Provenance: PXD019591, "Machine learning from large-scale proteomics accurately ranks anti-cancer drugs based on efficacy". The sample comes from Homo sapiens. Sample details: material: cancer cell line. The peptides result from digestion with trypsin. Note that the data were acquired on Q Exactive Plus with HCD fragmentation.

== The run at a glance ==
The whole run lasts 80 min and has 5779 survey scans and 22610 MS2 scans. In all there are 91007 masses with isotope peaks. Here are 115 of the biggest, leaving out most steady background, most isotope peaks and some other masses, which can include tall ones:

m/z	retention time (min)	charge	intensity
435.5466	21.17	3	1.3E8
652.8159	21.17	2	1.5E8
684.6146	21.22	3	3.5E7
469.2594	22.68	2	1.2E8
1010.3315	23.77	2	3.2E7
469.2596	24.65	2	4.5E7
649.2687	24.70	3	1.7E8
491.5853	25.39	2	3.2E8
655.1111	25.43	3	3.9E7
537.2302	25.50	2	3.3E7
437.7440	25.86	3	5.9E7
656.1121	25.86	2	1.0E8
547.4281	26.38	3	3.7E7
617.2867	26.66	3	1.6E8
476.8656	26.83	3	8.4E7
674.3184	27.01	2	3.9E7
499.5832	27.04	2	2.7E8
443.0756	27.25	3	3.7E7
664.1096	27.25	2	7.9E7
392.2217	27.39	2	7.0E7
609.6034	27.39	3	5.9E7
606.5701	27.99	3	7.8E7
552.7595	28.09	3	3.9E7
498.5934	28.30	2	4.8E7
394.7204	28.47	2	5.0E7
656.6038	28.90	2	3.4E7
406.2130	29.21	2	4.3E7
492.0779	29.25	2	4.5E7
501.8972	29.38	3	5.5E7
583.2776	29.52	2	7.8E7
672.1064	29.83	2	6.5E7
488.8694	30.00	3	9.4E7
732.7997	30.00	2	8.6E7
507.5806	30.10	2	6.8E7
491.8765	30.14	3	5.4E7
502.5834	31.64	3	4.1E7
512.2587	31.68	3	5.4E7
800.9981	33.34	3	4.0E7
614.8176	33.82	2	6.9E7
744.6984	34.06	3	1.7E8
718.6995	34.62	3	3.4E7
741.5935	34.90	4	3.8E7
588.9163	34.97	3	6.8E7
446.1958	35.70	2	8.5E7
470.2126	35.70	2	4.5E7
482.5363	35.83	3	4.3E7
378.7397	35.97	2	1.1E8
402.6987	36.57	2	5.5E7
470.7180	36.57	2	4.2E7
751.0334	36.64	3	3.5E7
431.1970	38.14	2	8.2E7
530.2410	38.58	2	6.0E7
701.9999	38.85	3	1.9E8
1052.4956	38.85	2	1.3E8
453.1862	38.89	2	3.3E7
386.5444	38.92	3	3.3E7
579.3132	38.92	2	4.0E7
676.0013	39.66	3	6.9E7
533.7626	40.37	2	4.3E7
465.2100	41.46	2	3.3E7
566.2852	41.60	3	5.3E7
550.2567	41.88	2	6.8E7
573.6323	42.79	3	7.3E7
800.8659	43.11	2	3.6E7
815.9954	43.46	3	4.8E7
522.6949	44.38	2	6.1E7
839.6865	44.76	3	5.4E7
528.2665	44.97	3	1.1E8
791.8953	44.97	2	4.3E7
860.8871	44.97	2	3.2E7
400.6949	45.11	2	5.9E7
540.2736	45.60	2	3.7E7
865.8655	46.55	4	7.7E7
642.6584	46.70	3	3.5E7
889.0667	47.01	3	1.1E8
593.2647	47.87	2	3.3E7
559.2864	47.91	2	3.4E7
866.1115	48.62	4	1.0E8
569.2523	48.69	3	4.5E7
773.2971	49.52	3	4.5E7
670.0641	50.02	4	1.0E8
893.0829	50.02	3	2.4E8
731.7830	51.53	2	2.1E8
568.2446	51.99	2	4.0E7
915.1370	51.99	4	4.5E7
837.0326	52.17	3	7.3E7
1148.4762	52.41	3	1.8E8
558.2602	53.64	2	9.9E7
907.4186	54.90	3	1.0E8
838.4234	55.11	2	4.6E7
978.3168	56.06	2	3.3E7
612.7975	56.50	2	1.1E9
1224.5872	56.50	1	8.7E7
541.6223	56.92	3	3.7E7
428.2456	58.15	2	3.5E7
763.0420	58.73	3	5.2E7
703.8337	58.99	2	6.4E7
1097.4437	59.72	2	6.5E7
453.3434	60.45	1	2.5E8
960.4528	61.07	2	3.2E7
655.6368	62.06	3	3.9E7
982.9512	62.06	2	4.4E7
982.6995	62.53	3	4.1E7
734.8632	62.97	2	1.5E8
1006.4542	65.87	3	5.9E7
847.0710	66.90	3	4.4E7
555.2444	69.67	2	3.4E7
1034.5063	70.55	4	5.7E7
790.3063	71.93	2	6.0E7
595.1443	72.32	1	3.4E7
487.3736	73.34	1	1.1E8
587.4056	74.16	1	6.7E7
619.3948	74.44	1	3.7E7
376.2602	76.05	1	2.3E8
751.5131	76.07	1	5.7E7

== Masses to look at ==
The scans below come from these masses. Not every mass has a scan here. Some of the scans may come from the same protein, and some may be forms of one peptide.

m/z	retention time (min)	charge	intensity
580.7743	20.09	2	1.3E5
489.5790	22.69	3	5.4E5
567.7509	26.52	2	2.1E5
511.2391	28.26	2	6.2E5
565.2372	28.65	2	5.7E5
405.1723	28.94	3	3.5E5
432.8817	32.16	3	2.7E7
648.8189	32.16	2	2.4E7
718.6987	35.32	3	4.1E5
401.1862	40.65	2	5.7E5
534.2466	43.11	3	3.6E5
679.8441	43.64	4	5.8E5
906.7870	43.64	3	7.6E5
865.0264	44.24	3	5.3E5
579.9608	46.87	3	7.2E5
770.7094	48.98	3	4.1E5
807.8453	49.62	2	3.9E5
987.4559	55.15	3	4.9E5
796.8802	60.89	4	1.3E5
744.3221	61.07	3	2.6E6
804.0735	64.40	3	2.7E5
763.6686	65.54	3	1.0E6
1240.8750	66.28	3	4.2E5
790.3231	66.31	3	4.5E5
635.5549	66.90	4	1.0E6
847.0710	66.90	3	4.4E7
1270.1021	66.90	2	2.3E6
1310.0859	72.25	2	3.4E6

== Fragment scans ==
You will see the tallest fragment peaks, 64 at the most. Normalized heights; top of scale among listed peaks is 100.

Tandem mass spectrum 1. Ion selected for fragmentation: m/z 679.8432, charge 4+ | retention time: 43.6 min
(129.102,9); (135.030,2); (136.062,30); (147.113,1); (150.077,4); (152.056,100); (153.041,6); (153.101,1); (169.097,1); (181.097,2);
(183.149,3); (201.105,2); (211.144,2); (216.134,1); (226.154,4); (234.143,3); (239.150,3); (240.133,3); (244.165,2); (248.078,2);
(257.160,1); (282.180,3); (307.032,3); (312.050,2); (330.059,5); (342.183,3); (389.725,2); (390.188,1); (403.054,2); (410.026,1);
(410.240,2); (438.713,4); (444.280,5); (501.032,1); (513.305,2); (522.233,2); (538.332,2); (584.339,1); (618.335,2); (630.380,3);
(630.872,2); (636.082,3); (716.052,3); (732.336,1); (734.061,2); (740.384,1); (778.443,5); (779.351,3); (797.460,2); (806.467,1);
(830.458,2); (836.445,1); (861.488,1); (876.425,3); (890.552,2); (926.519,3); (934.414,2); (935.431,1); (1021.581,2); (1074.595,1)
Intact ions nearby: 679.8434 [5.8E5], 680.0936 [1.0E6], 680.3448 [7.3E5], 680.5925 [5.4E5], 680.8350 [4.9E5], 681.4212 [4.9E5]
Ranked matches: {"MPLAQKPALAPKPTSQT(ph)PPAS(ph)PLSK": "55%", "MPLAQKPALAPKPTS(ph)QTPPAS(ph)PLSK": "25%", "MPLAQKPALAPKPT(ph)SQTPPAS(ph)PLSK": "10%"}
The site of the modification is ambiguous.
From: Capping protein-inhibiting regulator of actin dynamics (CRACD, Q6ZU35)
Fragments explained for the first candidate: y1 (147.113), y2 (234.143), y4 (444.280), y7^2+ (390.188), y8 (876.425), y8^2+ (438.713), b3 (342.183), b10 (1021.581), b16^2+ (830.458), y1-H2O (129.102), y2-H2O (216.134), y5-H3PO4 (513.305), y6-H3PO4 (584.339), y8-H3PO4 (778.443), y8-H3PO4^2+ (389.725), a2 (201.105)

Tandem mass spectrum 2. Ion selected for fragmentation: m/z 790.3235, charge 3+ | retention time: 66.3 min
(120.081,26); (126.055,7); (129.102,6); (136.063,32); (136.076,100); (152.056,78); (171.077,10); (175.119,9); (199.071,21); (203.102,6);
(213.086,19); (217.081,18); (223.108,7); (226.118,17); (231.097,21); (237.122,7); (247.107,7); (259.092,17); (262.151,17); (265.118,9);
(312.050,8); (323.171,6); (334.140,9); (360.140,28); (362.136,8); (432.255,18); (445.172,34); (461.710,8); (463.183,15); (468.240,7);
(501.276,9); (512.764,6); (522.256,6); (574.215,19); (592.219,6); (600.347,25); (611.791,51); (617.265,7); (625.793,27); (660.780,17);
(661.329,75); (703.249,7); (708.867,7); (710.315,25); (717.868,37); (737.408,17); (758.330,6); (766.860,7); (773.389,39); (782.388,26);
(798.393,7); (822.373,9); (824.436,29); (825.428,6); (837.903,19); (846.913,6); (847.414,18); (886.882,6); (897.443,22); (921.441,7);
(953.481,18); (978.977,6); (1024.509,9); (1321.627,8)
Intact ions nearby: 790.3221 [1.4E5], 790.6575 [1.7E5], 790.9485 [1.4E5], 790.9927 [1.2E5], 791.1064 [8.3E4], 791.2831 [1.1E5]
Ranked matches: {"ESYTEEIVS(ph)EAESHVS(ph)GISR": "99%"}
From: Deoxynucleotidyltransferase terminal-interacting protein 2 (DNTTIP2, Q5QJE6)
Peaks accounted for: y1 (175.119), y2 (262.151), y4 (432.255), y8^2+ (461.710), b2 (217.081), y5-H3PO4 (501.276), y6-H3PO4 (600.347), y7-H3PO4 (737.408), y8-H3PO4 (824.436), y9-H3PO4 (953.481), y10-H3PO4 (1024.509), y10-H3PO4^2+ (512.764), y11-H2O^2+ (617.265), y12-H3PO4^2+ (660.780), y13-H3PO4^2+ (710.315), y14-H3PO4^2+ (766.860), b2-H2O (199.071), b3-H2O (362.136), b4-H2O (463.183), b5-H2O (592.219), TEE internal (360.140), immonium Y (136.076)

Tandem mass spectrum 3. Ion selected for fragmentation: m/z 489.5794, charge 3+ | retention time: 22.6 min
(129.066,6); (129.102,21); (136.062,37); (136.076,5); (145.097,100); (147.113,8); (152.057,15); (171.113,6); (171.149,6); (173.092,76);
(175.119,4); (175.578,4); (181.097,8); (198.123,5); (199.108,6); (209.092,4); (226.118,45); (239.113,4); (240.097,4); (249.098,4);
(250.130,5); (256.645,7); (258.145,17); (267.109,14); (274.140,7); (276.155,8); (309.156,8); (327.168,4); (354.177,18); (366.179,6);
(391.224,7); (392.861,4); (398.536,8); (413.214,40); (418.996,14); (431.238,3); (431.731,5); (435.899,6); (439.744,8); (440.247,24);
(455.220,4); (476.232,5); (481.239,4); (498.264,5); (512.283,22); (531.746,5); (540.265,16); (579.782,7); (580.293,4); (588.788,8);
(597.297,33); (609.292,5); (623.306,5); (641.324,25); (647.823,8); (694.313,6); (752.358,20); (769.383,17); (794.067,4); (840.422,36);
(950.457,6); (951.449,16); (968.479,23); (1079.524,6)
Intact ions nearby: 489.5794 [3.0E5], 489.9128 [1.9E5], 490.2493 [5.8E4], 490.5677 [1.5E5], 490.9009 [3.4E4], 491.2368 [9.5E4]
Ranked matches: {"TATPQQAQEVHEK": "99%"}
From: Triosephosphate isomerase (TPI1, P60174)
Peaks accounted for: y1 (147.113), y2 (276.155), y3 (413.214), y4 (512.283), y4^2+ (256.645), y5 (641.324), y6 (769.383), y7 (840.422), y8 (968.479), y10^2+ (597.297), y10^3+ (398.536), y11^2+ (647.823), b2 (173.092), b3 (274.140), y1-H2O (129.102), y2-H2O (258.145), y6-NH3 (752.358), y8-NH3 (951.449), y8-NH3^2+ (476.232), y9-NH3^2+ (540.265), y10-NH3^2+ (588.788), b5-H2O (481.239), a2 (145.097), TP-CO internal (171.113), TP-H2O internal (181.097), PQ-CO internal (198.123), TP internal (199.108), PQ internal (226.118), HE-CO internal (239.113), HE-H2O internal (249.098), HE internal (267.109), TPQ-H2O internal (309.156), TPQ internal (327.168), PQQ internal (354.177), EVH internal (366.179)

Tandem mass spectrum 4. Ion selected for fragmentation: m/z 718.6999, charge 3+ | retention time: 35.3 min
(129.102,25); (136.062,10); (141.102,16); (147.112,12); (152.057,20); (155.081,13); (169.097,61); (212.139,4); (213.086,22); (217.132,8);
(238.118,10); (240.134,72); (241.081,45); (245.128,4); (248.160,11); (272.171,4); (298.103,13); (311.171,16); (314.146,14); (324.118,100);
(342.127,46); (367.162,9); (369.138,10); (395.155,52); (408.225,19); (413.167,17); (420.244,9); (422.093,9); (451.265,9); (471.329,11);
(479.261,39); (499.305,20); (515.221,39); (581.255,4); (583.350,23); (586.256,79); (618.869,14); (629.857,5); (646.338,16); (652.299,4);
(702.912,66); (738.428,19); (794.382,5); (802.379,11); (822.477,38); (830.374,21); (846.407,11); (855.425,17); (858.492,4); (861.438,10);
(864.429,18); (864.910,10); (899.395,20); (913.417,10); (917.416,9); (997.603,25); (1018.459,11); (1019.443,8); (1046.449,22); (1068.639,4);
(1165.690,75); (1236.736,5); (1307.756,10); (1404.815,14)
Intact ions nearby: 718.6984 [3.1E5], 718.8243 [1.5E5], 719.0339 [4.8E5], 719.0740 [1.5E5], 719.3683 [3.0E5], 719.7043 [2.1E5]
Ranked matches: {"(ac)-S(ph)ETAPAAPAAPAPAEKTPVKK": "90%", "(ac)-SET(ph)APAAPAAPAPAEKTPVKK": "5%"}
The site of the modification is ambiguous.
From: Histone H1.4 (H1-4, P10412)
Fragments explained for the first candidate: y1 (147.112), y4 (471.329), y9 (997.603), y9^2+ (499.305), y10 (1068.639), y11 (1165.690), y11^2+ (583.350), y12 (1236.736), y12^2+ (618.869), y13 (1307.756), y14 (1404.815), y14^2+ (702.912), y15^2+ (738.428), y17^2+ (822.477), y1-H2O (129.102), b2-H3PO4 (241.081), b3-H3PO4 (342.127), b3-H2O (422.093), b4-H3PO4 (413.167), b6-H3PO4 (581.255), APA internal (240.134), APAA internal (311.171), PAAPA internal (408.225), PAAPAA internal (479.261)

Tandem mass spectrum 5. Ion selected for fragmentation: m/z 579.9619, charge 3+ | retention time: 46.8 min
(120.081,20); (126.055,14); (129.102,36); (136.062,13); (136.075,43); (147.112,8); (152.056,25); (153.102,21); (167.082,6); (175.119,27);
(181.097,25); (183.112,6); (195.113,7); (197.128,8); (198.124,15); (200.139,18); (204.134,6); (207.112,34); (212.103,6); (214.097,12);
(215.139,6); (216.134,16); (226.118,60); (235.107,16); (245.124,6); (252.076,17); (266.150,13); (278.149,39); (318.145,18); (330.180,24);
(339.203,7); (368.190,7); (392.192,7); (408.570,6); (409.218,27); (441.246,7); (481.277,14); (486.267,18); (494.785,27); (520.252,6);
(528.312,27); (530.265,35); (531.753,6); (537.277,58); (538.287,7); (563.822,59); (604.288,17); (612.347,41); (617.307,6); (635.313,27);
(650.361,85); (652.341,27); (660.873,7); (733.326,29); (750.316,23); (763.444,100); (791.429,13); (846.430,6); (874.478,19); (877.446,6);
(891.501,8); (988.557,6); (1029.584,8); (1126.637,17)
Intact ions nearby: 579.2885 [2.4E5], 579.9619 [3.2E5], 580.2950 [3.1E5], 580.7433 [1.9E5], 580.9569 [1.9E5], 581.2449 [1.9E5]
Ranked matches: {"SKS(ph)PVGNPQLIQFSR": "90%", "S(ph)KSPVGNPQLIQFSR": "5%"}
The site of the modification is ambiguous.
From: Meiosis regulator and mRNA stability factor 1 (MARF1, Q9Y4F3)
Fragments explained for the first candidate: y1 (175.119), y3 (409.218), y4 (537.277), y5 (650.361), y6 (763.444), y7 (891.501), y8 (988.557), y8^2+ (494.785), b2 (216.134), b7 (750.316), y2-NH3 (245.124), y3-NH3 (392.192), y4-NH3 (520.252), y7-NH3 (874.478), y8-NH3^2+ (486.267), b2-H2O (198.124), b5-H3PO4 (481.277), b7-H3PO4 (652.341), b9-H3PO4 (877.446), PQL internal (339.203), PVGN internal (368.190), immonium F (120.081)

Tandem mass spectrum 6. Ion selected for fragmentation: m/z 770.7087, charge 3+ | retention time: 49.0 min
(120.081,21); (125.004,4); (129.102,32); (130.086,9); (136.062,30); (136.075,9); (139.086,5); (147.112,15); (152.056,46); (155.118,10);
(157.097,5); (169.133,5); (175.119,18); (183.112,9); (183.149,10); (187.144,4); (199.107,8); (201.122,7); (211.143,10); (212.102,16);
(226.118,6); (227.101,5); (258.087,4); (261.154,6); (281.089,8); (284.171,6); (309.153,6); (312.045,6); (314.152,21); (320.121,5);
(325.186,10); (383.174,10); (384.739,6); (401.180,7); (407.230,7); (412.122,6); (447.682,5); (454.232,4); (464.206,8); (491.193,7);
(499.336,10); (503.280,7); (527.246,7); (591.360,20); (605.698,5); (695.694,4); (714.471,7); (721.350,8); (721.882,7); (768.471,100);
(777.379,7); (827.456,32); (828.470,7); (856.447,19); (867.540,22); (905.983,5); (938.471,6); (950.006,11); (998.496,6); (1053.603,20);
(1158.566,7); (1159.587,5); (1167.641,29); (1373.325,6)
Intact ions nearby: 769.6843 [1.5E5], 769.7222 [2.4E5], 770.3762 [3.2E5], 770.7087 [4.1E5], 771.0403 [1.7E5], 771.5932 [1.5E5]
Ranked matches: {"S(ph)LMSVSGAETVNGEVPATPVKR as its M+1 isotope": "85%"}
From: RELT-like protein 1 (RELL1, Q8IUW5)
Peaks accounted for: y1 (175.119), y4 (499.336), y7 (768.471), y7^2+ (384.739), y8 (867.540), y10 (1053.603), y11 (1167.641), y17^2+ (856.447), y18^2+ (905.983), b2 (281.089), b2-H3PO4 (183.112), b3-H3PO4 (314.152), b4-H3PO4 (401.180)

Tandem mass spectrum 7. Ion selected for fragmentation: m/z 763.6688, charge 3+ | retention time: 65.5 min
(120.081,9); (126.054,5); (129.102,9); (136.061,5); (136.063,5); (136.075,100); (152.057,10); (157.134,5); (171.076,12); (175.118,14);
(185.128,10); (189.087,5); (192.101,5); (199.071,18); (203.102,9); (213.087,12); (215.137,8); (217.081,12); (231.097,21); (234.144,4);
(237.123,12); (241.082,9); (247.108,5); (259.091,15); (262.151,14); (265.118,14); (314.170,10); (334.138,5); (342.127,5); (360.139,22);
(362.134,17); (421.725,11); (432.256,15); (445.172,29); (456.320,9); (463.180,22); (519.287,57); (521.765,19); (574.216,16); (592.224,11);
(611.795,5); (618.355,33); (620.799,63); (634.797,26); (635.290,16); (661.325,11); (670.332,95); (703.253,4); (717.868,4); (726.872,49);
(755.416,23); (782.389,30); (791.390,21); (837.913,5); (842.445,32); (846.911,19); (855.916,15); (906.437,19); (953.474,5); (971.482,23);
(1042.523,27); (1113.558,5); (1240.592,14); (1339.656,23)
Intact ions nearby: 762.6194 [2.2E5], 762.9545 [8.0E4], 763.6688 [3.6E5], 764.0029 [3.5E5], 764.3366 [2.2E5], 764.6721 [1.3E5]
Against scan 2, this peptide measures about 79.96 Da lighter. Shared peaks include scan 2's b2, y1, y2 and y4. Shifted by that mass, divided by the ion's charge: that scan's y8^2+ to 421.725.
Ranked matches: {"ESYTEEIVS(ph)EAESHVSGISR": "99%"}
From: Deoxynucleotidyltransferase terminal-interacting protein 2 (DNTTIP2, Q5QJE6)
Peaks accounted for: y1 (175.118), y2 (262.151), y4 (432.256), y5 (519.287), y6 (618.355), y7 (755.416), y8 (842.445), y8^2+ (421.725), y9 (971.482), y10 (1042.523), y10^2+ (521.765), b2 (217.081), y9-H2O (953.474), y12-H3PO4 (1240.592), y12-H3PO4^2+ (620.799), y13-H3PO4 (1339.656), y13-H3PO4^2+ (670.332), y14-H3PO4^2+ (726.872), y15-H3PO4^2+ (791.390), y16-H3PO4^2+ (855.916), y17-H3PO4^2+ (906.437), b2-H2O (199.071), b3-H2O (362.134), b4-H2O (463.180), b5-H2O (592.224), a2 (189.087), TE-CO internal (203.102), TE-H2O internal (213.087), TE internal (231.097), YT-CO internal (237.123), EE-H2O internal (241.082), YT-H2O internal (247.108), EE internal (259.091), YT internal (265.118), TEE-H2O internal (342.127), TEE internal (360.139), immonium Y (136.075)

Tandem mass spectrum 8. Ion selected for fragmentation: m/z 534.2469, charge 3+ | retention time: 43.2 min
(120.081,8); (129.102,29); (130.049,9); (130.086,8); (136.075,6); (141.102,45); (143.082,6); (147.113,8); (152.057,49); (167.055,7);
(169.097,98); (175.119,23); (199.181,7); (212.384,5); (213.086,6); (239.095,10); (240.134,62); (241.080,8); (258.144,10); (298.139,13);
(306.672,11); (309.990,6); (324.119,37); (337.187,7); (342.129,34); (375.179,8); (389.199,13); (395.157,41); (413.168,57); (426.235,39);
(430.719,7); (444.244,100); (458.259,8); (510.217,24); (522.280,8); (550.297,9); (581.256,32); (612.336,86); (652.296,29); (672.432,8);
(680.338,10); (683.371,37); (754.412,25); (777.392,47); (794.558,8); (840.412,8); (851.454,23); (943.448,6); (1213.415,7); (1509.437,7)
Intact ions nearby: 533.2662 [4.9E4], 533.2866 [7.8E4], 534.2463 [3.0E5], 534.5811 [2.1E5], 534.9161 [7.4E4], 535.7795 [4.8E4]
Compared with scan 4, this peptide measures about 553.36 Da lighter. Shared peaks include scan 4's y1. Moved by the same mass, divided by the ion's charge: scan 4's y9 to 444.244 (y4 here), y11 to 612.336 (y6 here), y11^2+ to 306.672 (y6^2+ here), y12 to 683.371 (y7 here), y13 to 754.412 (y8 here).
Ranked matches: {"(ac)-SET(ph)APAAPAAPAPAEK": "55%", "(ac)-S(ph)ETAPAAPAAPAPAEK": "45%"}
The site of the modification is ambiguous.
From: Histone H1.4 (H1-4, P10412)
Fragments explained for the first candidate: y1 (147.113), y4 (444.244), y5^2+ (258.144), y6 (612.336), y6^2+ (306.672), y7 (683.371), y8 (754.412), y9 (851.454), y9^2+ (426.235), b1 (130.049), y1-H2O (129.102), y1-NH3 (130.086), b2-H2O (241.080), b3-H3PO4 (342.129), b4-H3PO4 (413.168), b5-H3PO4 (510.217), b6-H3PO4 (581.256), b7-H3PO4 (652.296), AP-CO internal (141.102), AA internal (143.082), AP internal (169.097), APA internal (240.134), PAE internal (298.139), PAAP internal (337.187)

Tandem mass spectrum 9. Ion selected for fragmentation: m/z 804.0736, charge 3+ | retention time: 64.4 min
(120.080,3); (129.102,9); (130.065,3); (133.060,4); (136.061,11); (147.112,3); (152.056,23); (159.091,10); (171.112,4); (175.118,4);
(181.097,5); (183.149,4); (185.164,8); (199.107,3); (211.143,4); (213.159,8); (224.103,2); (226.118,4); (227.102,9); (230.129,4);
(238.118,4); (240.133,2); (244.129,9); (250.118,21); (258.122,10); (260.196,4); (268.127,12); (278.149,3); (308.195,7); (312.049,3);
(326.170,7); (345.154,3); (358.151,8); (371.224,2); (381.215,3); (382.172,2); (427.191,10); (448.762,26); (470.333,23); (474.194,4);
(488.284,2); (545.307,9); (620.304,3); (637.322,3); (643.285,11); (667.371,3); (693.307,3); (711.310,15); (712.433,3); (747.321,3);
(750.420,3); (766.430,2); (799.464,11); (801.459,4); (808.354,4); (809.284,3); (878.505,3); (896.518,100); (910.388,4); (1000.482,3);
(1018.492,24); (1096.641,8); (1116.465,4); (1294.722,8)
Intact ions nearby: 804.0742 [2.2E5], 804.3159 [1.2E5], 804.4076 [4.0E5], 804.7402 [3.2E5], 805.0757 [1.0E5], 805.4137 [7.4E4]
Ranked matches: {"WASEPGT(ph)PPLPTSLPSQNPILK": "99%"}
From: Serrate RNA effector molecule homolog (SRRT, Q9BXP5)
Peaks accounted for: y1 (147.112), y2 (260.196), y4 (470.333), y6 (712.433), y7 (799.464), y8 (896.518), y8^2+ (448.762), y10 (1096.641), y12 (1294.722), y15^2+ (801.459), b2 (258.122), b3 (345.154), b4 (474.194), b7 (809.284), b10 (1116.465), y1-H2O (129.102), y8-H2O (878.505), b7-H3PO4 (711.310), b8-H3PO4 (808.354), b10-H3PO4 (1018.492), a2 (230.129), PT-CO internal (171.112), PT-H2O internal (181.097), PL-CO internal (183.149), PT internal (199.107), PL internal (211.143), EP internal (227.102), PPL internal (308.195), PSQN internal (427.191), PGT(ph)PPL internal (643.285), immonium W (159.091)

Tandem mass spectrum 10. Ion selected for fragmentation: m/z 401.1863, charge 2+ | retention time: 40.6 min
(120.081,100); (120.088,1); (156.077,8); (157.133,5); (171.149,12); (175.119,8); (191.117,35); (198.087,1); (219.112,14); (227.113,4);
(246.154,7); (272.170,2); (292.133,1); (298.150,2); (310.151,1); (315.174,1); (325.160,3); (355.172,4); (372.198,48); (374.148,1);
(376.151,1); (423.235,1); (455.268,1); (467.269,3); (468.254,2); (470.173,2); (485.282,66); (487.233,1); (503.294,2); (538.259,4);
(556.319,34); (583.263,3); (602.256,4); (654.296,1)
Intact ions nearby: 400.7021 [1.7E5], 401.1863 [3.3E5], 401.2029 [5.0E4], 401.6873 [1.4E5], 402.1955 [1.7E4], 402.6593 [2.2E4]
Ranked matches: {"FAIGS(ph)AR": "99%"}
From: Serine/threonine-protein kinase Chk2 (CHEK2, O96017)
Peaks accounted for: y1 (175.119), y2 (246.154), y4 (470.173), y5 (583.263), y5^2+ (292.133), y6 (654.296), b2 (219.112), y3-H3PO4 (315.174), y4-H3PO4 (372.198), y5-H3PO4 (485.282), y6-H3PO4 (556.319), a2 (191.117), immonium F (120.081)

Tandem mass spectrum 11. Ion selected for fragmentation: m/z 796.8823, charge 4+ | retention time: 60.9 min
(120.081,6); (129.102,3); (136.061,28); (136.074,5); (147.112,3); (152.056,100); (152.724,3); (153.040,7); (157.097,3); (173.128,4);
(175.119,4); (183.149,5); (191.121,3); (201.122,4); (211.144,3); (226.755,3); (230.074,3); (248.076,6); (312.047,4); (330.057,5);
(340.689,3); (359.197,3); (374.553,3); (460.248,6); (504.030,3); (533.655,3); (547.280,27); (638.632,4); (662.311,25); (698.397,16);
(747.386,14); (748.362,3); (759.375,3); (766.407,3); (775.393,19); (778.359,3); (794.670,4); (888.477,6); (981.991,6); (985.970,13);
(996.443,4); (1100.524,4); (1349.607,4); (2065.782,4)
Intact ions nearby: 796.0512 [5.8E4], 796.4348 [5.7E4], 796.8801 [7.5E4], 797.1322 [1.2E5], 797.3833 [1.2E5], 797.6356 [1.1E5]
Ranked matches: {"SLSFSGFPSGHHQPPGGLES(ph)PLLLDSPTSR": "45%", "SLS(ph)FSGFPSGHHQPPGGLESPLLLDSPTSR": "5%", "SLSFS(ph)GFPSGHHQPPGGLESPLLLDSPTSR": "5%"}
The site of the modification is ambiguous.
From: mRNA decay activator protein ZFP36L2 (ZFP36L2, P47974), if the peptide is right
Fragments explained for the first candidate: y1 (175.119), y4 (460.248), y5 (547.280), y6 (662.311), y7 (775.393), y8 (888.477), b2 (201.122), y20-H2O^2+ (1100.524), a2 (173.128), immonium F (120.081)

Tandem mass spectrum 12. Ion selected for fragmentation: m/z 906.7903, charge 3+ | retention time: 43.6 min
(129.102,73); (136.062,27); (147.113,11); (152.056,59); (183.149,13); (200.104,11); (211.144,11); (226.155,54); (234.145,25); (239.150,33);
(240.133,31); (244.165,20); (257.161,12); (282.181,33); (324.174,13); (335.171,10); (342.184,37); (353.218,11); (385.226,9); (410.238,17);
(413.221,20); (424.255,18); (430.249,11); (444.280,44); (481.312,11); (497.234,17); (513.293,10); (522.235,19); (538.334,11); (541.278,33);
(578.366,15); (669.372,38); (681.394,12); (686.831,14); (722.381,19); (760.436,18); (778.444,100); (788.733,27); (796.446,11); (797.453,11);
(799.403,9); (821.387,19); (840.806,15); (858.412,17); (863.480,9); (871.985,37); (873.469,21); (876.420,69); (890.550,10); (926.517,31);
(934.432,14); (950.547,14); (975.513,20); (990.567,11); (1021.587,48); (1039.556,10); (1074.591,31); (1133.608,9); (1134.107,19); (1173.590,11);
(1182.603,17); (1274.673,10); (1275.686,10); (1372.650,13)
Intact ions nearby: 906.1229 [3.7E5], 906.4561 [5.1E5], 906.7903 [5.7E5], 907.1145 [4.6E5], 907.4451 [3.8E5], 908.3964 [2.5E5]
Ranked matches: {"MPLAQKPALAPKPTSQT(ph)PPAS(ph)PLSK as its M+2 isotope": "80%", "MPLAQKPALAPKPTS(ph)QTPPAS(ph)PLSK as its M+2 isotope": "15%"}
The site of the modification is ambiguous.
From: Capping protein-inhibiting regulator of actin dynamics (CRACD, Q6ZU35)
Fragments explained for the first candidate: y1 (147.113), y2 (234.145), y4 (444.280), y8 (876.420), b3 (342.184), b4 (413.221), b5 (541.278), b6 (669.372), b9 (950.547), b10 (1021.587), y1-H2O (129.102), y7-H3PO4 (681.394), y8-H3PO4 (778.444), y8-H2O (858.412), y13-H3PO4 (1372.650), y13-H3PO4^2+ (686.831), y15-H3PO4^2+ (799.403), y19-H3PO4^2+ (975.513), y20-H3PO4^2+ (1039.556), b3-H2O (324.174), b17-H3PO4^2+ (871.985), a4 (385.226), precursor-H3PO4^3+ (873.469), PL-CO internal (183.149), AQ internal (200.104), PL internal (211.144), KP internal (226.155), QK internal (257.161), PLA internal (282.181), PALA internal (353.218), PLAQ internal (410.238), PKPT internal (424.255), PLAQK internal (538.334), PALAPK internal (578.366)

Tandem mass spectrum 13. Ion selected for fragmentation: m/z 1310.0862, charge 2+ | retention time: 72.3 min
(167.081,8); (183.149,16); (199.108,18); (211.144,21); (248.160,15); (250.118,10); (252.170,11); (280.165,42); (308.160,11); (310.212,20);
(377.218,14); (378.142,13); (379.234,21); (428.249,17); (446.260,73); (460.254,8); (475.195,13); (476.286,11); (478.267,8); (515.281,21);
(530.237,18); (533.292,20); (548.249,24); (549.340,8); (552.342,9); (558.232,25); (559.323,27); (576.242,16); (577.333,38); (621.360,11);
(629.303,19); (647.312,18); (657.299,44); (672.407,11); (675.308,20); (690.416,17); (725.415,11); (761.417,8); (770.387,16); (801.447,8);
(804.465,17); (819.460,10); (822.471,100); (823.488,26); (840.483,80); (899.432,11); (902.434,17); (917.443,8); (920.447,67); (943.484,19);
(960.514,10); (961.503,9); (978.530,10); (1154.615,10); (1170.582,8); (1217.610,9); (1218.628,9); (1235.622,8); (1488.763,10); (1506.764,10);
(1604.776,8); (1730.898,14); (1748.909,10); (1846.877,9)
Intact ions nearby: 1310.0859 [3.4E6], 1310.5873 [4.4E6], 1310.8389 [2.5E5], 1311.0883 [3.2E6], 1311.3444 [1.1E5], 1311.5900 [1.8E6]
Ranked matches: {"TPS(ph)PLVLEGTIEQSS(ph)PPLS(ph)PTTK": "55%", "TPS(ph)PLVLEGT(ph)IEQSSPPLS(ph)PTTK": "15%", "TPS(ph)PLVLEGTIEQS(ph)SPPLS(ph)PTTK": "15%"}
The site of the modification is ambiguous.
From: Lymphocyte-specific protein 1 (LSP1, P33241)
Fragments explained for the first candidate: y2 (248.160), y4 (446.260), y8 (920.447), b2 (199.108), b5 (576.242), b6 (675.308), b8 (917.443), y4-H2O (428.249), y5-H3PO4 (515.281), y7-H3PO4 (725.415), y8-H3PO4 (822.471), y8-H2O (902.434), y17-H3PO4 (1846.877), b5-H3PO4 (478.267), b5-H2O (558.232), b6-H3PO4 (577.333), b6-H2O (657.299), b7-H3PO4 (690.416), b7-H2O (770.387), b8-H3PO4 (819.460), b8-H2O (899.432), b11-H2O (1170.582), a5 (548.249), a6 (647.312), PL-CO internal (183.149), PL internal (211.144), PLV internal (310.212), S(ph)PL internal (378.142), PS(ph)PL internal (475.195), PLVLE internal (552.342)

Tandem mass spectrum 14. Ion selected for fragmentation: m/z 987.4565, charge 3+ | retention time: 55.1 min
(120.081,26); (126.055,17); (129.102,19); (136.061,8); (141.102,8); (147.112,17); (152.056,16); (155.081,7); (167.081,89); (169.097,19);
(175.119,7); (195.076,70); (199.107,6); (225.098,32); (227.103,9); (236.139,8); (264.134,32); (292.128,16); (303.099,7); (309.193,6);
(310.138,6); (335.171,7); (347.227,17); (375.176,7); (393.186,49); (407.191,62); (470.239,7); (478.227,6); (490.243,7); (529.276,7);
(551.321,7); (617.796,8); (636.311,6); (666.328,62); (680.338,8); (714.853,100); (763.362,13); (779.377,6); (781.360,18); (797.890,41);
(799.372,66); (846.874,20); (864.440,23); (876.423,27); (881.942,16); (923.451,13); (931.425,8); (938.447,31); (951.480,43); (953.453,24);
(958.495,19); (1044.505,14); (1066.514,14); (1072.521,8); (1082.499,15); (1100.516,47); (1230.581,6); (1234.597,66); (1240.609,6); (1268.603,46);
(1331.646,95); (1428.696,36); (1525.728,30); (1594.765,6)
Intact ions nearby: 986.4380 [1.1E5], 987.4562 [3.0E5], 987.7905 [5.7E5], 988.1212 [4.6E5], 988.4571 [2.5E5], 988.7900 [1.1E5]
Ranked matches: {"HSPAPPPDPGFPAPS(ph)PPPADSPSEGFSLK": "99%"}
From: Rho guanine nucleotide exchange factor 18 (ARHGEF18, Q6ZSZ5)
Peaks accounted for: y1 (147.112), y3 (347.227), y5 (551.321), y8 (864.440), y9 (951.480), y10 (1066.514), y12 (1234.597), y12^2+ (617.796), y13 (1331.646), y13^2+ (666.328), y14 (1428.696), y14^2+ (714.853), y16^2+ (846.874), b2 (225.098), b4 (393.186), b5 (490.243), b8 (799.372), b10 (953.453), b11 (1100.516), b13 (1268.603), y1-H2O (129.102), y16-H3PO4 (1594.765), y16-H3PO4^2+ (797.890), y18-H3PO4^2+ (881.942), b4-H2O (375.176), b8-H2O (781.360), b11-H2O (1082.499), a11 (1072.521), a13 (1240.609), PA-CO internal (141.102), PG internal (155.081), PA internal (169.097), GFS internal (292.128), PPD internal (310.138), PPPD internal (407.191), PGFPA internal (470.239), PPPAD internal (478.227), immonium F (120.081)

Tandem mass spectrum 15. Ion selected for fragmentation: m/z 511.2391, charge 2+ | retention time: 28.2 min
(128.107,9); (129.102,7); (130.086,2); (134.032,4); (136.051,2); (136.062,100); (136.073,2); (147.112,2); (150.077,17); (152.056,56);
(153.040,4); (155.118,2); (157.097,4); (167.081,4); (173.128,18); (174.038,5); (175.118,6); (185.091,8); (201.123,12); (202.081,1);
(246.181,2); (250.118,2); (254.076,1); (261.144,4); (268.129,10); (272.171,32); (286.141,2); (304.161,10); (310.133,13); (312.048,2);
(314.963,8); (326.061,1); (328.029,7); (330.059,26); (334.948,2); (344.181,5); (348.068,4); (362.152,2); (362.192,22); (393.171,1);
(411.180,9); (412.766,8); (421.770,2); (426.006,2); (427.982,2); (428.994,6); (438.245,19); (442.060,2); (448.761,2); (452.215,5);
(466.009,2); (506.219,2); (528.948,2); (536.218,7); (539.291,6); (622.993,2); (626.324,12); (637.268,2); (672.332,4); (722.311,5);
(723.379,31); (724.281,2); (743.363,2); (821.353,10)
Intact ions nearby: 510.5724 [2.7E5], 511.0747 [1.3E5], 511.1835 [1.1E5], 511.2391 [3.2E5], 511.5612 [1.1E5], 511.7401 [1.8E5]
Ranked matches: {"VTPSTPS(ph)PR": "99%"}
From: Runt-related transcription factor 3 (RUNX3, Q13761)
Peaks accounted for: y1 (175.118), y2 (272.171), y4 (536.218), y5 (637.268), y7 (821.353), y7^2+ (411.180), b2 (201.123), y4-H3PO4 (438.245), y5-H3PO4 (539.291), y5-H2O^2+ (310.133), y6-H3PO4 (626.324), y7-H3PO4 (723.379), y7-H3PO4^2+ (362.192), a2 (173.128), TPS-H2O internal (268.129), TPS internal (286.141)

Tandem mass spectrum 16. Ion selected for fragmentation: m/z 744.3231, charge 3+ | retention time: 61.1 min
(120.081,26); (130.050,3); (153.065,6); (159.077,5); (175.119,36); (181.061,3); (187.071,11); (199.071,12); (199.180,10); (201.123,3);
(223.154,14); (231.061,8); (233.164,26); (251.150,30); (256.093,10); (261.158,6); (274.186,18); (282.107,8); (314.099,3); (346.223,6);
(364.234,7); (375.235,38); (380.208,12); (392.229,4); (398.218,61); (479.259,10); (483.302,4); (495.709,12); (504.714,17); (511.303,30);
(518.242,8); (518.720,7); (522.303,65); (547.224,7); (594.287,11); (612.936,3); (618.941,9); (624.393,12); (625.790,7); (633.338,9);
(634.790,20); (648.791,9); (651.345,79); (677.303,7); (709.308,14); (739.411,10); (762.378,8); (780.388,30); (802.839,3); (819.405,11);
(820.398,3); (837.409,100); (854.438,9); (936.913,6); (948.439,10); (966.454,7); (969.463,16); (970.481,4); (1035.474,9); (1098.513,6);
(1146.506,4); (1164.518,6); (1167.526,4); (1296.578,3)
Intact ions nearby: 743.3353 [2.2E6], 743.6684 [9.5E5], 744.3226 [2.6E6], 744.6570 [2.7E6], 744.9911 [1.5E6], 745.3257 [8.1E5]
Ranked matches: no reliable match

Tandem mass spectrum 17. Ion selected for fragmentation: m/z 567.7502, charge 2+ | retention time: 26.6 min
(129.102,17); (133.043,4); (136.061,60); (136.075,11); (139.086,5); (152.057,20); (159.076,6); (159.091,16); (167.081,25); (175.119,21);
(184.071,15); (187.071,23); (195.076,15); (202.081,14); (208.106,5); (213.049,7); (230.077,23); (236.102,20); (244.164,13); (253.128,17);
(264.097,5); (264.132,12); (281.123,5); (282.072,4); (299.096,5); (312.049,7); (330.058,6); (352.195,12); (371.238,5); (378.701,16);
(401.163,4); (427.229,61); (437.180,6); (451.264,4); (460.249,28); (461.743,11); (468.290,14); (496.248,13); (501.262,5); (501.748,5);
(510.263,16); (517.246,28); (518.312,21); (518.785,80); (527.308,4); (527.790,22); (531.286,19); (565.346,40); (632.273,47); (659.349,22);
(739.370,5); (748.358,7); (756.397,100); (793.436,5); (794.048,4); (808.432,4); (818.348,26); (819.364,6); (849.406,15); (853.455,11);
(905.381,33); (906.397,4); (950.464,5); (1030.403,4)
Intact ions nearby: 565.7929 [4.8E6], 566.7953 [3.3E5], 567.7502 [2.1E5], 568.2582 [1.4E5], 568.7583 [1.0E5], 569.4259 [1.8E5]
Ranked matches: {"NS(ph)PPQAPSTR": "99%"}
From: Serine/threonine-protein kinase 11-interacting protein (STK11IP, Q8N1F8)
Peaks accounted for: y1 (175.119), y4 (460.249), y5 (531.286), y6 (659.349), y7 (756.397), y7^2+ (378.701), y8 (853.455), y8^2+ (427.229), y7-NH3 (739.370), y9-H3PO4^2+ (461.743), b2-H3PO4 (184.071), b3-H3PO4 (281.123)
Probably mixed in: NDSWDNNNR (2+, m/z 567.73): b2 (230.077), y4 (517.246), y5 (632.273), y6 (818.348), y7 (905.381)

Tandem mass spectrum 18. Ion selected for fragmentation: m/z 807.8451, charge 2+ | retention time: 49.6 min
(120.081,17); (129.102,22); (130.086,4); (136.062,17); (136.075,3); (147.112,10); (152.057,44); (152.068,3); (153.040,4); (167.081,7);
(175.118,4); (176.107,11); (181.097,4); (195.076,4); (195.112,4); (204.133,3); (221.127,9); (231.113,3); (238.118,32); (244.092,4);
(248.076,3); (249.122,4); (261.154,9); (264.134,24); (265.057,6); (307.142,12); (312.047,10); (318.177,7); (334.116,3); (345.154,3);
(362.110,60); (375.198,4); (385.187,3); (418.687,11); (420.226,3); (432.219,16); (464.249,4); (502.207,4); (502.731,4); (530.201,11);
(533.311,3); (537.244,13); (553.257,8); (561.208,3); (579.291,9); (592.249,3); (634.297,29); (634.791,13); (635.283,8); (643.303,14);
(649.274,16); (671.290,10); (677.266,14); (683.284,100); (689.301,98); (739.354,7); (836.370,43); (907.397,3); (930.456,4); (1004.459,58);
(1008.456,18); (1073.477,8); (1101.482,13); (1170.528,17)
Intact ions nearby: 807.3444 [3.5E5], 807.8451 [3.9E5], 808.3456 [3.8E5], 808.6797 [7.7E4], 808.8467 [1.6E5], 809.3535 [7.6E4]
Ranked matches: {"FTPPS(ph)PAFPC(cam)GGGGGK as its M+1 isotope": "99%"}
From: Runt-related transcription factor 3 (RUNX3, Q13761)
Peaks accounted for: y1 (147.112), y2 (204.133), y3 (261.154), y4 (318.177), y5 (375.198), y6 (432.219), y7 (592.249), y8 (689.301), y8^2+ (345.154), y9 (836.370), y9^2+ (418.687), y10 (907.397), y11 (1004.459), y11^2+ (502.731), y14^2+ (683.284), b2 (249.122), y1-H2O (129.102), y1-NH3 (130.086), y12-H3PO4 (1073.477), y12-H3PO4^2+ (537.244), y13-H3PO4 (1170.528), y14-H3PO4^2+ (634.297), b2-H2O (231.113), a2 (221.127), PP internal (195.112), PS(ph) internal (265.057), PPS(ph) internal (362.110), PPS(ph)PA internal (530.201), PPS(ph)PAF internal (677.266), immonium F (120.081)

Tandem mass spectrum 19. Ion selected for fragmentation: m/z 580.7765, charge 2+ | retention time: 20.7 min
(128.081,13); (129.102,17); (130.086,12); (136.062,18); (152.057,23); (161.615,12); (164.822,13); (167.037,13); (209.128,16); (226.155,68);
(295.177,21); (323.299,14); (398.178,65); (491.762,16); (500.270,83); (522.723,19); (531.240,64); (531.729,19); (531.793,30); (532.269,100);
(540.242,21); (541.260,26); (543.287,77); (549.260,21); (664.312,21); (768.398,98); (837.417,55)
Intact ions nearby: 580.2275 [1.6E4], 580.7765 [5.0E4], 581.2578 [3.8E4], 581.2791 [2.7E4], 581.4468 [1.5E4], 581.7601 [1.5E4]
Ranked matches: {"KPS(ph)PQPSSPR": "90%"}
From: Cyclin-K (CCNK, O75909)
Peaks accounted for: y5 (543.287), y7 (768.398), b2 (226.155), y8-H3PO4 (837.417), b2-NH3 (209.128), b3-H3PO4 (295.177), precursor-H3PO4^2+ (531.793)

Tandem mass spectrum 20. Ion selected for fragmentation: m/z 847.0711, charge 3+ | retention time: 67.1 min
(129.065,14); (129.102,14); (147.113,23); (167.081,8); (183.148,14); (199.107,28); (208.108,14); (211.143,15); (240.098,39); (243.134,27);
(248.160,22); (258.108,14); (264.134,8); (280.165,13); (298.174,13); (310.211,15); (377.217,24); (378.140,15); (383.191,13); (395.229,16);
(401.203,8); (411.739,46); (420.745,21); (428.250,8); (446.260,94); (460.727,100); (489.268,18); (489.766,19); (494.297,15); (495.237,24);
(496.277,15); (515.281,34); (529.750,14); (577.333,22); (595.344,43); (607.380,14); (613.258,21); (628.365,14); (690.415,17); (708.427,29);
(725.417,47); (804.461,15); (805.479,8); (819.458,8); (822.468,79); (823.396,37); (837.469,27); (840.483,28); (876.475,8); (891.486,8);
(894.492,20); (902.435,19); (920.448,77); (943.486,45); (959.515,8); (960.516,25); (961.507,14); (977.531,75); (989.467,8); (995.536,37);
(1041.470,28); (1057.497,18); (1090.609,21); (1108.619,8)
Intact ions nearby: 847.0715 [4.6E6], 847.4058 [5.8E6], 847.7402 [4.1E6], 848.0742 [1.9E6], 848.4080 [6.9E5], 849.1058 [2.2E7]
Ranked matches: {"TPSPLVLEGTIEQSS(ph)PPLS(ph)PTTK": "95%"}
From: Lymphocyte-specific protein 1 (LSP1, P33241)
Peaks accounted for: y1 (147.113), y2 (248.160), y4 (446.260), y5 (613.258), y7 (823.396), y8 (920.448), y8^2+ (460.727), b2 (199.107), b4 (383.191), b5 (496.277), b6 (595.344), b7 (708.427), b8 (837.469), b9 (894.492), b10 (995.536), b11 (1108.619), y1-H2O (129.102), y4-H2O (428.250), y5-H3PO4 (515.281), y6-H3PO4 (628.365), y7-H3PO4 (725.417), y8-H3PO4 (822.468), y8-H2O (902.435), y8-H3PO4^2+ (411.739), y9-H3PO4 (989.467), y9-H3PO4^2+ (495.237), b6-H2O (577.333), b7-H2O (690.415), b8-H2O (819.458), b9-H2O (876.475), b10-H2O (977.531), b11-H2O (1090.609), PL-CO internal (183.148), PL internal (211.143), EQ-H2O internal (240.098), LE internal (243.134), EQ internal (258.108), SPL-H2O internal (280.165), SPL internal (298.174), PLV internal (310.211), PLS(ph) internal (378.140), PSPL internal (395.229), LEGT internal (401.203), PSPLV internal (494.297), PSPLVL internal (607.380)

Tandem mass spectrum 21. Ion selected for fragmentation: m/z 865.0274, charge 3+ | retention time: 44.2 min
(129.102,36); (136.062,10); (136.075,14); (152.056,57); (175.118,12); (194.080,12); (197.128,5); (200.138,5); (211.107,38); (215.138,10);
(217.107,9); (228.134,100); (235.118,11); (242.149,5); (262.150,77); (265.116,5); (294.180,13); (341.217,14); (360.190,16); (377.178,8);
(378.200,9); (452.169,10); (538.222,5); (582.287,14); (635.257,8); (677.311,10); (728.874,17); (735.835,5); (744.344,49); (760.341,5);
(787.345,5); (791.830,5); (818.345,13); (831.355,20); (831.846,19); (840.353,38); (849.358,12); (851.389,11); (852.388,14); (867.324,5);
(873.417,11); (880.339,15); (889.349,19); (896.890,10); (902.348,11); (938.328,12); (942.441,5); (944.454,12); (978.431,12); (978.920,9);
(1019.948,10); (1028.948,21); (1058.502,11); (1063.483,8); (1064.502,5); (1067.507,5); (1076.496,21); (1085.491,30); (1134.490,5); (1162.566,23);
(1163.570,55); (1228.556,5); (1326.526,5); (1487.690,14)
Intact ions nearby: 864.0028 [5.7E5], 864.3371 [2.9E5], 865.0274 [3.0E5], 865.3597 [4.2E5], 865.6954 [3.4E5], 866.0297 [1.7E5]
Ranked matches: {"VQLTYLPHGC(cam)PKTS(ph)S(ph)EEEDSR": "35%", "VQLTYLPHGC(cam)PKT(ph)S(ph)SEEEDSR": "30%", "VQLTYLPHGC(cam)PKT(ph)SS(ph)EEEDSR": "25%"}
The site of the modification is ambiguous.
From: Inositol hexakisphosphate and diphosphoinositol-pentakisphosphate kinase 2 (PPIP5K2, O43314)
Fragments explained for the first candidate: y1 (175.118), y2 (262.150), y3 (377.178), y5 (635.257), y15^2+ (938.328), b2 (228.134), b3 (341.217), y11-H3PO4 (1326.526), y15-H3PO4^2+ (889.349), y19-H3PO4^2+ (1134.490), b2-NH3 (211.107), a2 (200.138), LTY-H2O internal (360.190), LTY internal (378.200), PHGC(cam) internal (452.169), immonium Y (136.075)

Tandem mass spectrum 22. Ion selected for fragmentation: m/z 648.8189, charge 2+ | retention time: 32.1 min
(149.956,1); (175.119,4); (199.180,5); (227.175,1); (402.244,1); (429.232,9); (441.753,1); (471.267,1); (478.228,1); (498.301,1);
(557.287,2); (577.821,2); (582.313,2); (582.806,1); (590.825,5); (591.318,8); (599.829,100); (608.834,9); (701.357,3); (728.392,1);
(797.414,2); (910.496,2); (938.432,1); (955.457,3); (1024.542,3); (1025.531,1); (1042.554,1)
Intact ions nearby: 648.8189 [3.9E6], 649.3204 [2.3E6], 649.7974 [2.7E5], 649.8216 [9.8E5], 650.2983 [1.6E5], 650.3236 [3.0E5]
Ranked matches: {"LIDRTES(ph)LNR": "98%"}
From: Lymphocyte-specific protein 1 (LSP1, P33241)
Peaks accounted for: y1 (175.119), y3 (402.244), b2 (227.175), b4 (498.301), b6 (728.392), y4-H3PO4 (471.267), y6-H3PO4 (701.357), y7-H3PO4^2+ (429.232), b7-H3PO4 (797.414), b8-H3PO4 (910.496), b9-H3PO4 (1024.542), a2 (199.180), precursor-H3PO4^2+ (599.829)

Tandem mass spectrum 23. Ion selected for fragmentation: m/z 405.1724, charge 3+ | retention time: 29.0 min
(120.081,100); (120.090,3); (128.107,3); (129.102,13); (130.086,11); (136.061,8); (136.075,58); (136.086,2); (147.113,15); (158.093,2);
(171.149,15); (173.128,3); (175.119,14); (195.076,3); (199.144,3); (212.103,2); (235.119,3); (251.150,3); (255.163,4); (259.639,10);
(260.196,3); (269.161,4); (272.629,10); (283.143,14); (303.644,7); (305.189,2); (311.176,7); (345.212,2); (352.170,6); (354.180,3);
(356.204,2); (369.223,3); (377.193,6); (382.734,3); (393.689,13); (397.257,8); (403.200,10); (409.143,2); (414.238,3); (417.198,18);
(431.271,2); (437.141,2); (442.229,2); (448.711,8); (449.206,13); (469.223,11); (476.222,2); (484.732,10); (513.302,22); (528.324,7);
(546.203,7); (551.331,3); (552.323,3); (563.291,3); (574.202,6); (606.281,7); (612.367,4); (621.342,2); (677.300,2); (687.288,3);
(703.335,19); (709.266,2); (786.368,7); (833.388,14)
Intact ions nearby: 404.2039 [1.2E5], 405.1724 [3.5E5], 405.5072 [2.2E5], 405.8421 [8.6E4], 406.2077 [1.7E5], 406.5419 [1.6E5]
Ranked matches: {"FYS(ph)DSHHLK": "90%"}
From: PHD finger protein 3 (PHF3, Q92576)
Peaks accounted for: y1 (147.113), y2 (260.196), y3 (397.257), y5 (621.342), y5^2+ (311.176), y1-H2O (129.102), y1-NH3 (130.086), y7-H3PO4^2+ (403.200), y8-H3PO4^2+ (484.732), a2 (283.143), HL internal (251.150), immonium F (120.081), immonium Y (136.075)

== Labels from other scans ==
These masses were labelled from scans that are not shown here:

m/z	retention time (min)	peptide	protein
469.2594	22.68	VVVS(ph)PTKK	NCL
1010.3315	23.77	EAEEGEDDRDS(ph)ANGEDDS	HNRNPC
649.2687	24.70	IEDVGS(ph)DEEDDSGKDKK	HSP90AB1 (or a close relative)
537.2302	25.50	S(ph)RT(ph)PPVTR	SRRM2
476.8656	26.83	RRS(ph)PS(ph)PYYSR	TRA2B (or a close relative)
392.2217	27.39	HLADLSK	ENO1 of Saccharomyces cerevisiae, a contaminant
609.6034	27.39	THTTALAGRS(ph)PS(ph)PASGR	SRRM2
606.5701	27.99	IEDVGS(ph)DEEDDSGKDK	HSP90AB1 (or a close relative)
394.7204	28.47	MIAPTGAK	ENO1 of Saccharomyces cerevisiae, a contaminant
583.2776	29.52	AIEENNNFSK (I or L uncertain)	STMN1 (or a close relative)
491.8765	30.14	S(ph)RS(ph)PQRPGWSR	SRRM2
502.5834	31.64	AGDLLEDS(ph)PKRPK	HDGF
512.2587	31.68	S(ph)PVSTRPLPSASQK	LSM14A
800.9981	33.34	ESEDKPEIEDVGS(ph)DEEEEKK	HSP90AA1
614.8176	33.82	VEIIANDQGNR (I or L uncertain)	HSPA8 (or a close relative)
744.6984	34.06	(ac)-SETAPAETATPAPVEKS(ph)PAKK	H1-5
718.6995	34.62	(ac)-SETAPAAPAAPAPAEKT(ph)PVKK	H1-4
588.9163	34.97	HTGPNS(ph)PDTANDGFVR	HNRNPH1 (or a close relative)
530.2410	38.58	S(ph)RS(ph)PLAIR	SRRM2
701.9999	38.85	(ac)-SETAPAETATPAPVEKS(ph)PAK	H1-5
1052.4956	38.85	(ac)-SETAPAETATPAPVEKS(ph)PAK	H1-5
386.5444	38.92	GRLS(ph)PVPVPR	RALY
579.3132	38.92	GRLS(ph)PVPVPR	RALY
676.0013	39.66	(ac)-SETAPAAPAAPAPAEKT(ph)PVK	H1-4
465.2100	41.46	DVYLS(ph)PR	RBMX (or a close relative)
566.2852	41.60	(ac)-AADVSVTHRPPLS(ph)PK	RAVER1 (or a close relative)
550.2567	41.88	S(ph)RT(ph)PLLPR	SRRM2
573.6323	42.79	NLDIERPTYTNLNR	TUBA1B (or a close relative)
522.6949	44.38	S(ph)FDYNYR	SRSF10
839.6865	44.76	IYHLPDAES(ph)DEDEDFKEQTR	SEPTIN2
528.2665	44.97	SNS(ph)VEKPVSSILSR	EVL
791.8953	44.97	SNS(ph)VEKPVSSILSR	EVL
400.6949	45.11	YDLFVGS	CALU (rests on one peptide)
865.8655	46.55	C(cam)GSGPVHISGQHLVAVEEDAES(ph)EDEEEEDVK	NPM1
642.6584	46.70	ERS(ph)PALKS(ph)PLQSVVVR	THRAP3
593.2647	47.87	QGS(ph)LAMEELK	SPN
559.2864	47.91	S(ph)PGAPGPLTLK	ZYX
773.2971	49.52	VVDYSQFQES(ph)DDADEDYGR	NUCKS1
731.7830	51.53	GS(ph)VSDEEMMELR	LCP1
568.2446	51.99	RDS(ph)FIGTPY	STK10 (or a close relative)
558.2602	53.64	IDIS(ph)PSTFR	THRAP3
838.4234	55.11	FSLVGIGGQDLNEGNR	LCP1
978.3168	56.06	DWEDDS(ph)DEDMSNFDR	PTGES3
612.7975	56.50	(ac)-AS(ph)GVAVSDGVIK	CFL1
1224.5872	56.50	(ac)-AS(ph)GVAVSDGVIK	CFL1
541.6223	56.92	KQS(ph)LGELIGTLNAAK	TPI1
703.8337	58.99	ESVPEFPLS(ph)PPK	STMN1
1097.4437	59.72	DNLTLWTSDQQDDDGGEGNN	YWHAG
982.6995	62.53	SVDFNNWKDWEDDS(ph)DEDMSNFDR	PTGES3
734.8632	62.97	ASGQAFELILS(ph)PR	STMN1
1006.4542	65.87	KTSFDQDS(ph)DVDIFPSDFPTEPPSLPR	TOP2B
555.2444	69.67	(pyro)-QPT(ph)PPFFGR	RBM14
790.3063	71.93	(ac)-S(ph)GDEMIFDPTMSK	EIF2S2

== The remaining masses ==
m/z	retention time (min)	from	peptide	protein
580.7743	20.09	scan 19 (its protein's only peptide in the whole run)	KPS(ph)PQPSSPR	CCNK (rests on one peptide)
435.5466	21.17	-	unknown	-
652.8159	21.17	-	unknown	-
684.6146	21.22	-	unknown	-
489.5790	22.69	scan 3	TATPQQAQEVHEK	TPI1
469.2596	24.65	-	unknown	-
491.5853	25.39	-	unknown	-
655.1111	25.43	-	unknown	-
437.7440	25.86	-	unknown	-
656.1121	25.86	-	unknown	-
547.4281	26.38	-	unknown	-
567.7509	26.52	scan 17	NS(ph)PPQAPSTR	STK11IP
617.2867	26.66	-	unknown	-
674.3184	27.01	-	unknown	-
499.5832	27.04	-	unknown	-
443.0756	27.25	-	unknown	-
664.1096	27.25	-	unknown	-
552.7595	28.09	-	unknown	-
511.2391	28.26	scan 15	VTPSTPS(ph)PR	RUNX3
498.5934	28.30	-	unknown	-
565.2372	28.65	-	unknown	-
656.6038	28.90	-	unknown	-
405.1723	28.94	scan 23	FYS(ph)DSHHLK	PHF3
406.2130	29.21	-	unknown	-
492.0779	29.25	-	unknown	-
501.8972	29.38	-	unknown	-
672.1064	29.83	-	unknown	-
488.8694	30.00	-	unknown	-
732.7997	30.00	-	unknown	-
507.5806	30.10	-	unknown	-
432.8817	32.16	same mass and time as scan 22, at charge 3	LIDRTES(ph)LNR	LSP1
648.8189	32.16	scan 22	LIDRTES(ph)LNR	LSP1
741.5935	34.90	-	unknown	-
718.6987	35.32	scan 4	(ac)-S(ph)ETAPAAPAAPAPAEKTPVKK (site uncertain)	H1-4
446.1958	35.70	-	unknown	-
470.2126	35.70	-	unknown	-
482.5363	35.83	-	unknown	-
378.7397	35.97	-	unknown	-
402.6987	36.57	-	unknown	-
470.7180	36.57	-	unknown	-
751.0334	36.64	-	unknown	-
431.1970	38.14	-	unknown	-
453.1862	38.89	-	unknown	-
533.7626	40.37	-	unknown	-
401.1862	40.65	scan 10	FAIGS(ph)AR	CHEK2
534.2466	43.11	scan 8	(ac)-SET(ph)APAAPAAPAPAEK (site uncertain)	H1-4
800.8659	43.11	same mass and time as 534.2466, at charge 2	(ac)-SET(ph)APAAPAAPAPAEK (site uncertain)	H1-4
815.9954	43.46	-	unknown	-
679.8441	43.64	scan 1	MPLAQKPALAPKPTSQT(ph)PPAS(ph)PLSK (site uncertain)	CRACD
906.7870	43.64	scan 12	MPLAQKPALAPKPTSQT(ph)PPAS(ph)PLSK as its M+2 isotope (site uncertain)	CRACD
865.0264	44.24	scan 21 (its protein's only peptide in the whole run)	VQLTYLPHGC(cam)PKTS(ph)S(ph)EEEDSR (site uncertain)	PPIP5K2 (rests on one peptide)
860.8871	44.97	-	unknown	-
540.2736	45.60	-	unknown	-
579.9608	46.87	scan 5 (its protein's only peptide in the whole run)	SKS(ph)PVGNPQLIQFSR (site uncertain)	MARF1 (rests on one peptide)
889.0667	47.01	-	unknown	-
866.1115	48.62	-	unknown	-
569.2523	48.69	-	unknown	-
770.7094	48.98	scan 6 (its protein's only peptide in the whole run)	S(ph)LMSVSGAETVNGEVPATPVKR as its M+1 isotope	RELL1 (rests on one peptide)
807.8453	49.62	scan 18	FTPPS(ph)PAFPC(cam)GGGGGK as its M+1 isotope	RUNX3
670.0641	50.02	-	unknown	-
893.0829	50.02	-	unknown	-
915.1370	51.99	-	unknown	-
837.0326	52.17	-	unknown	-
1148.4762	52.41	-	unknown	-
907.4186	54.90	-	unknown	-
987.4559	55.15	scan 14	HSPAPPPDPGFPAPS(ph)PPPADSPSEGFSLK	ARHGEF18
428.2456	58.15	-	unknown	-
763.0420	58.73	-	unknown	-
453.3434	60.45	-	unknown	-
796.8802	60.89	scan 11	SLSFSGFPSGHHQPPGGLES(ph)PLLLDSPTSR (only a guess)	ZFP36L2, if the peptide is right
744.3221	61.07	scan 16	unknown	-
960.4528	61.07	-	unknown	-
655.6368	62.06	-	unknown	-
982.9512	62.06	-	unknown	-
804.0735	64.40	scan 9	WASEPGT(ph)PPLPTSLPSQNPILK	SRRT
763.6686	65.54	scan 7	ESYTEEIVS(ph)EAESHVSGISR	DNTTIP2
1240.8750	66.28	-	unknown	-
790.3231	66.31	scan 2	ESYTEEIVS(ph)EAESHVS(ph)GISR	DNTTIP2
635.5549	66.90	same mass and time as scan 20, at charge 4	TPSPLVLEGTIEQSS(ph)PPLS(ph)PTTK	LSP1
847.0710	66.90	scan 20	TPSPLVLEGTIEQSS(ph)PPLS(ph)PTTK	LSP1
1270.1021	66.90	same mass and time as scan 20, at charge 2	TPSPLVLEGTIEQSS(ph)PPLS(ph)PTTK	LSP1
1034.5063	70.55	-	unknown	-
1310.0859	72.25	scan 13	TPS(ph)PLVLEGTIEQSS(ph)PPLS(ph)PTTK (site uncertain)	LSP1
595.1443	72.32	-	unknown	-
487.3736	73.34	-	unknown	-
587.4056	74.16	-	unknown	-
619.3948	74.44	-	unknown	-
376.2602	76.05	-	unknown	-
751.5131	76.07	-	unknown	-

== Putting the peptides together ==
- Scans 4 and 8: 2 peptides of Histone H1.4 (H1-4, P10412). These scans cover residues 2-22 of its 219 residues.
- Scans 13, 20 and 22: 2 peptides of Lymphocyte-specific protein 1 (LSP1, P33241). These scans cover residues 175-207 of its 339 residues.
- Scans 15 and 18: 2 peptides of Runt-related transcription factor 3 (RUNX3, Q13761). These scans cover residues 13-28 and 208-216 of its 415 residues.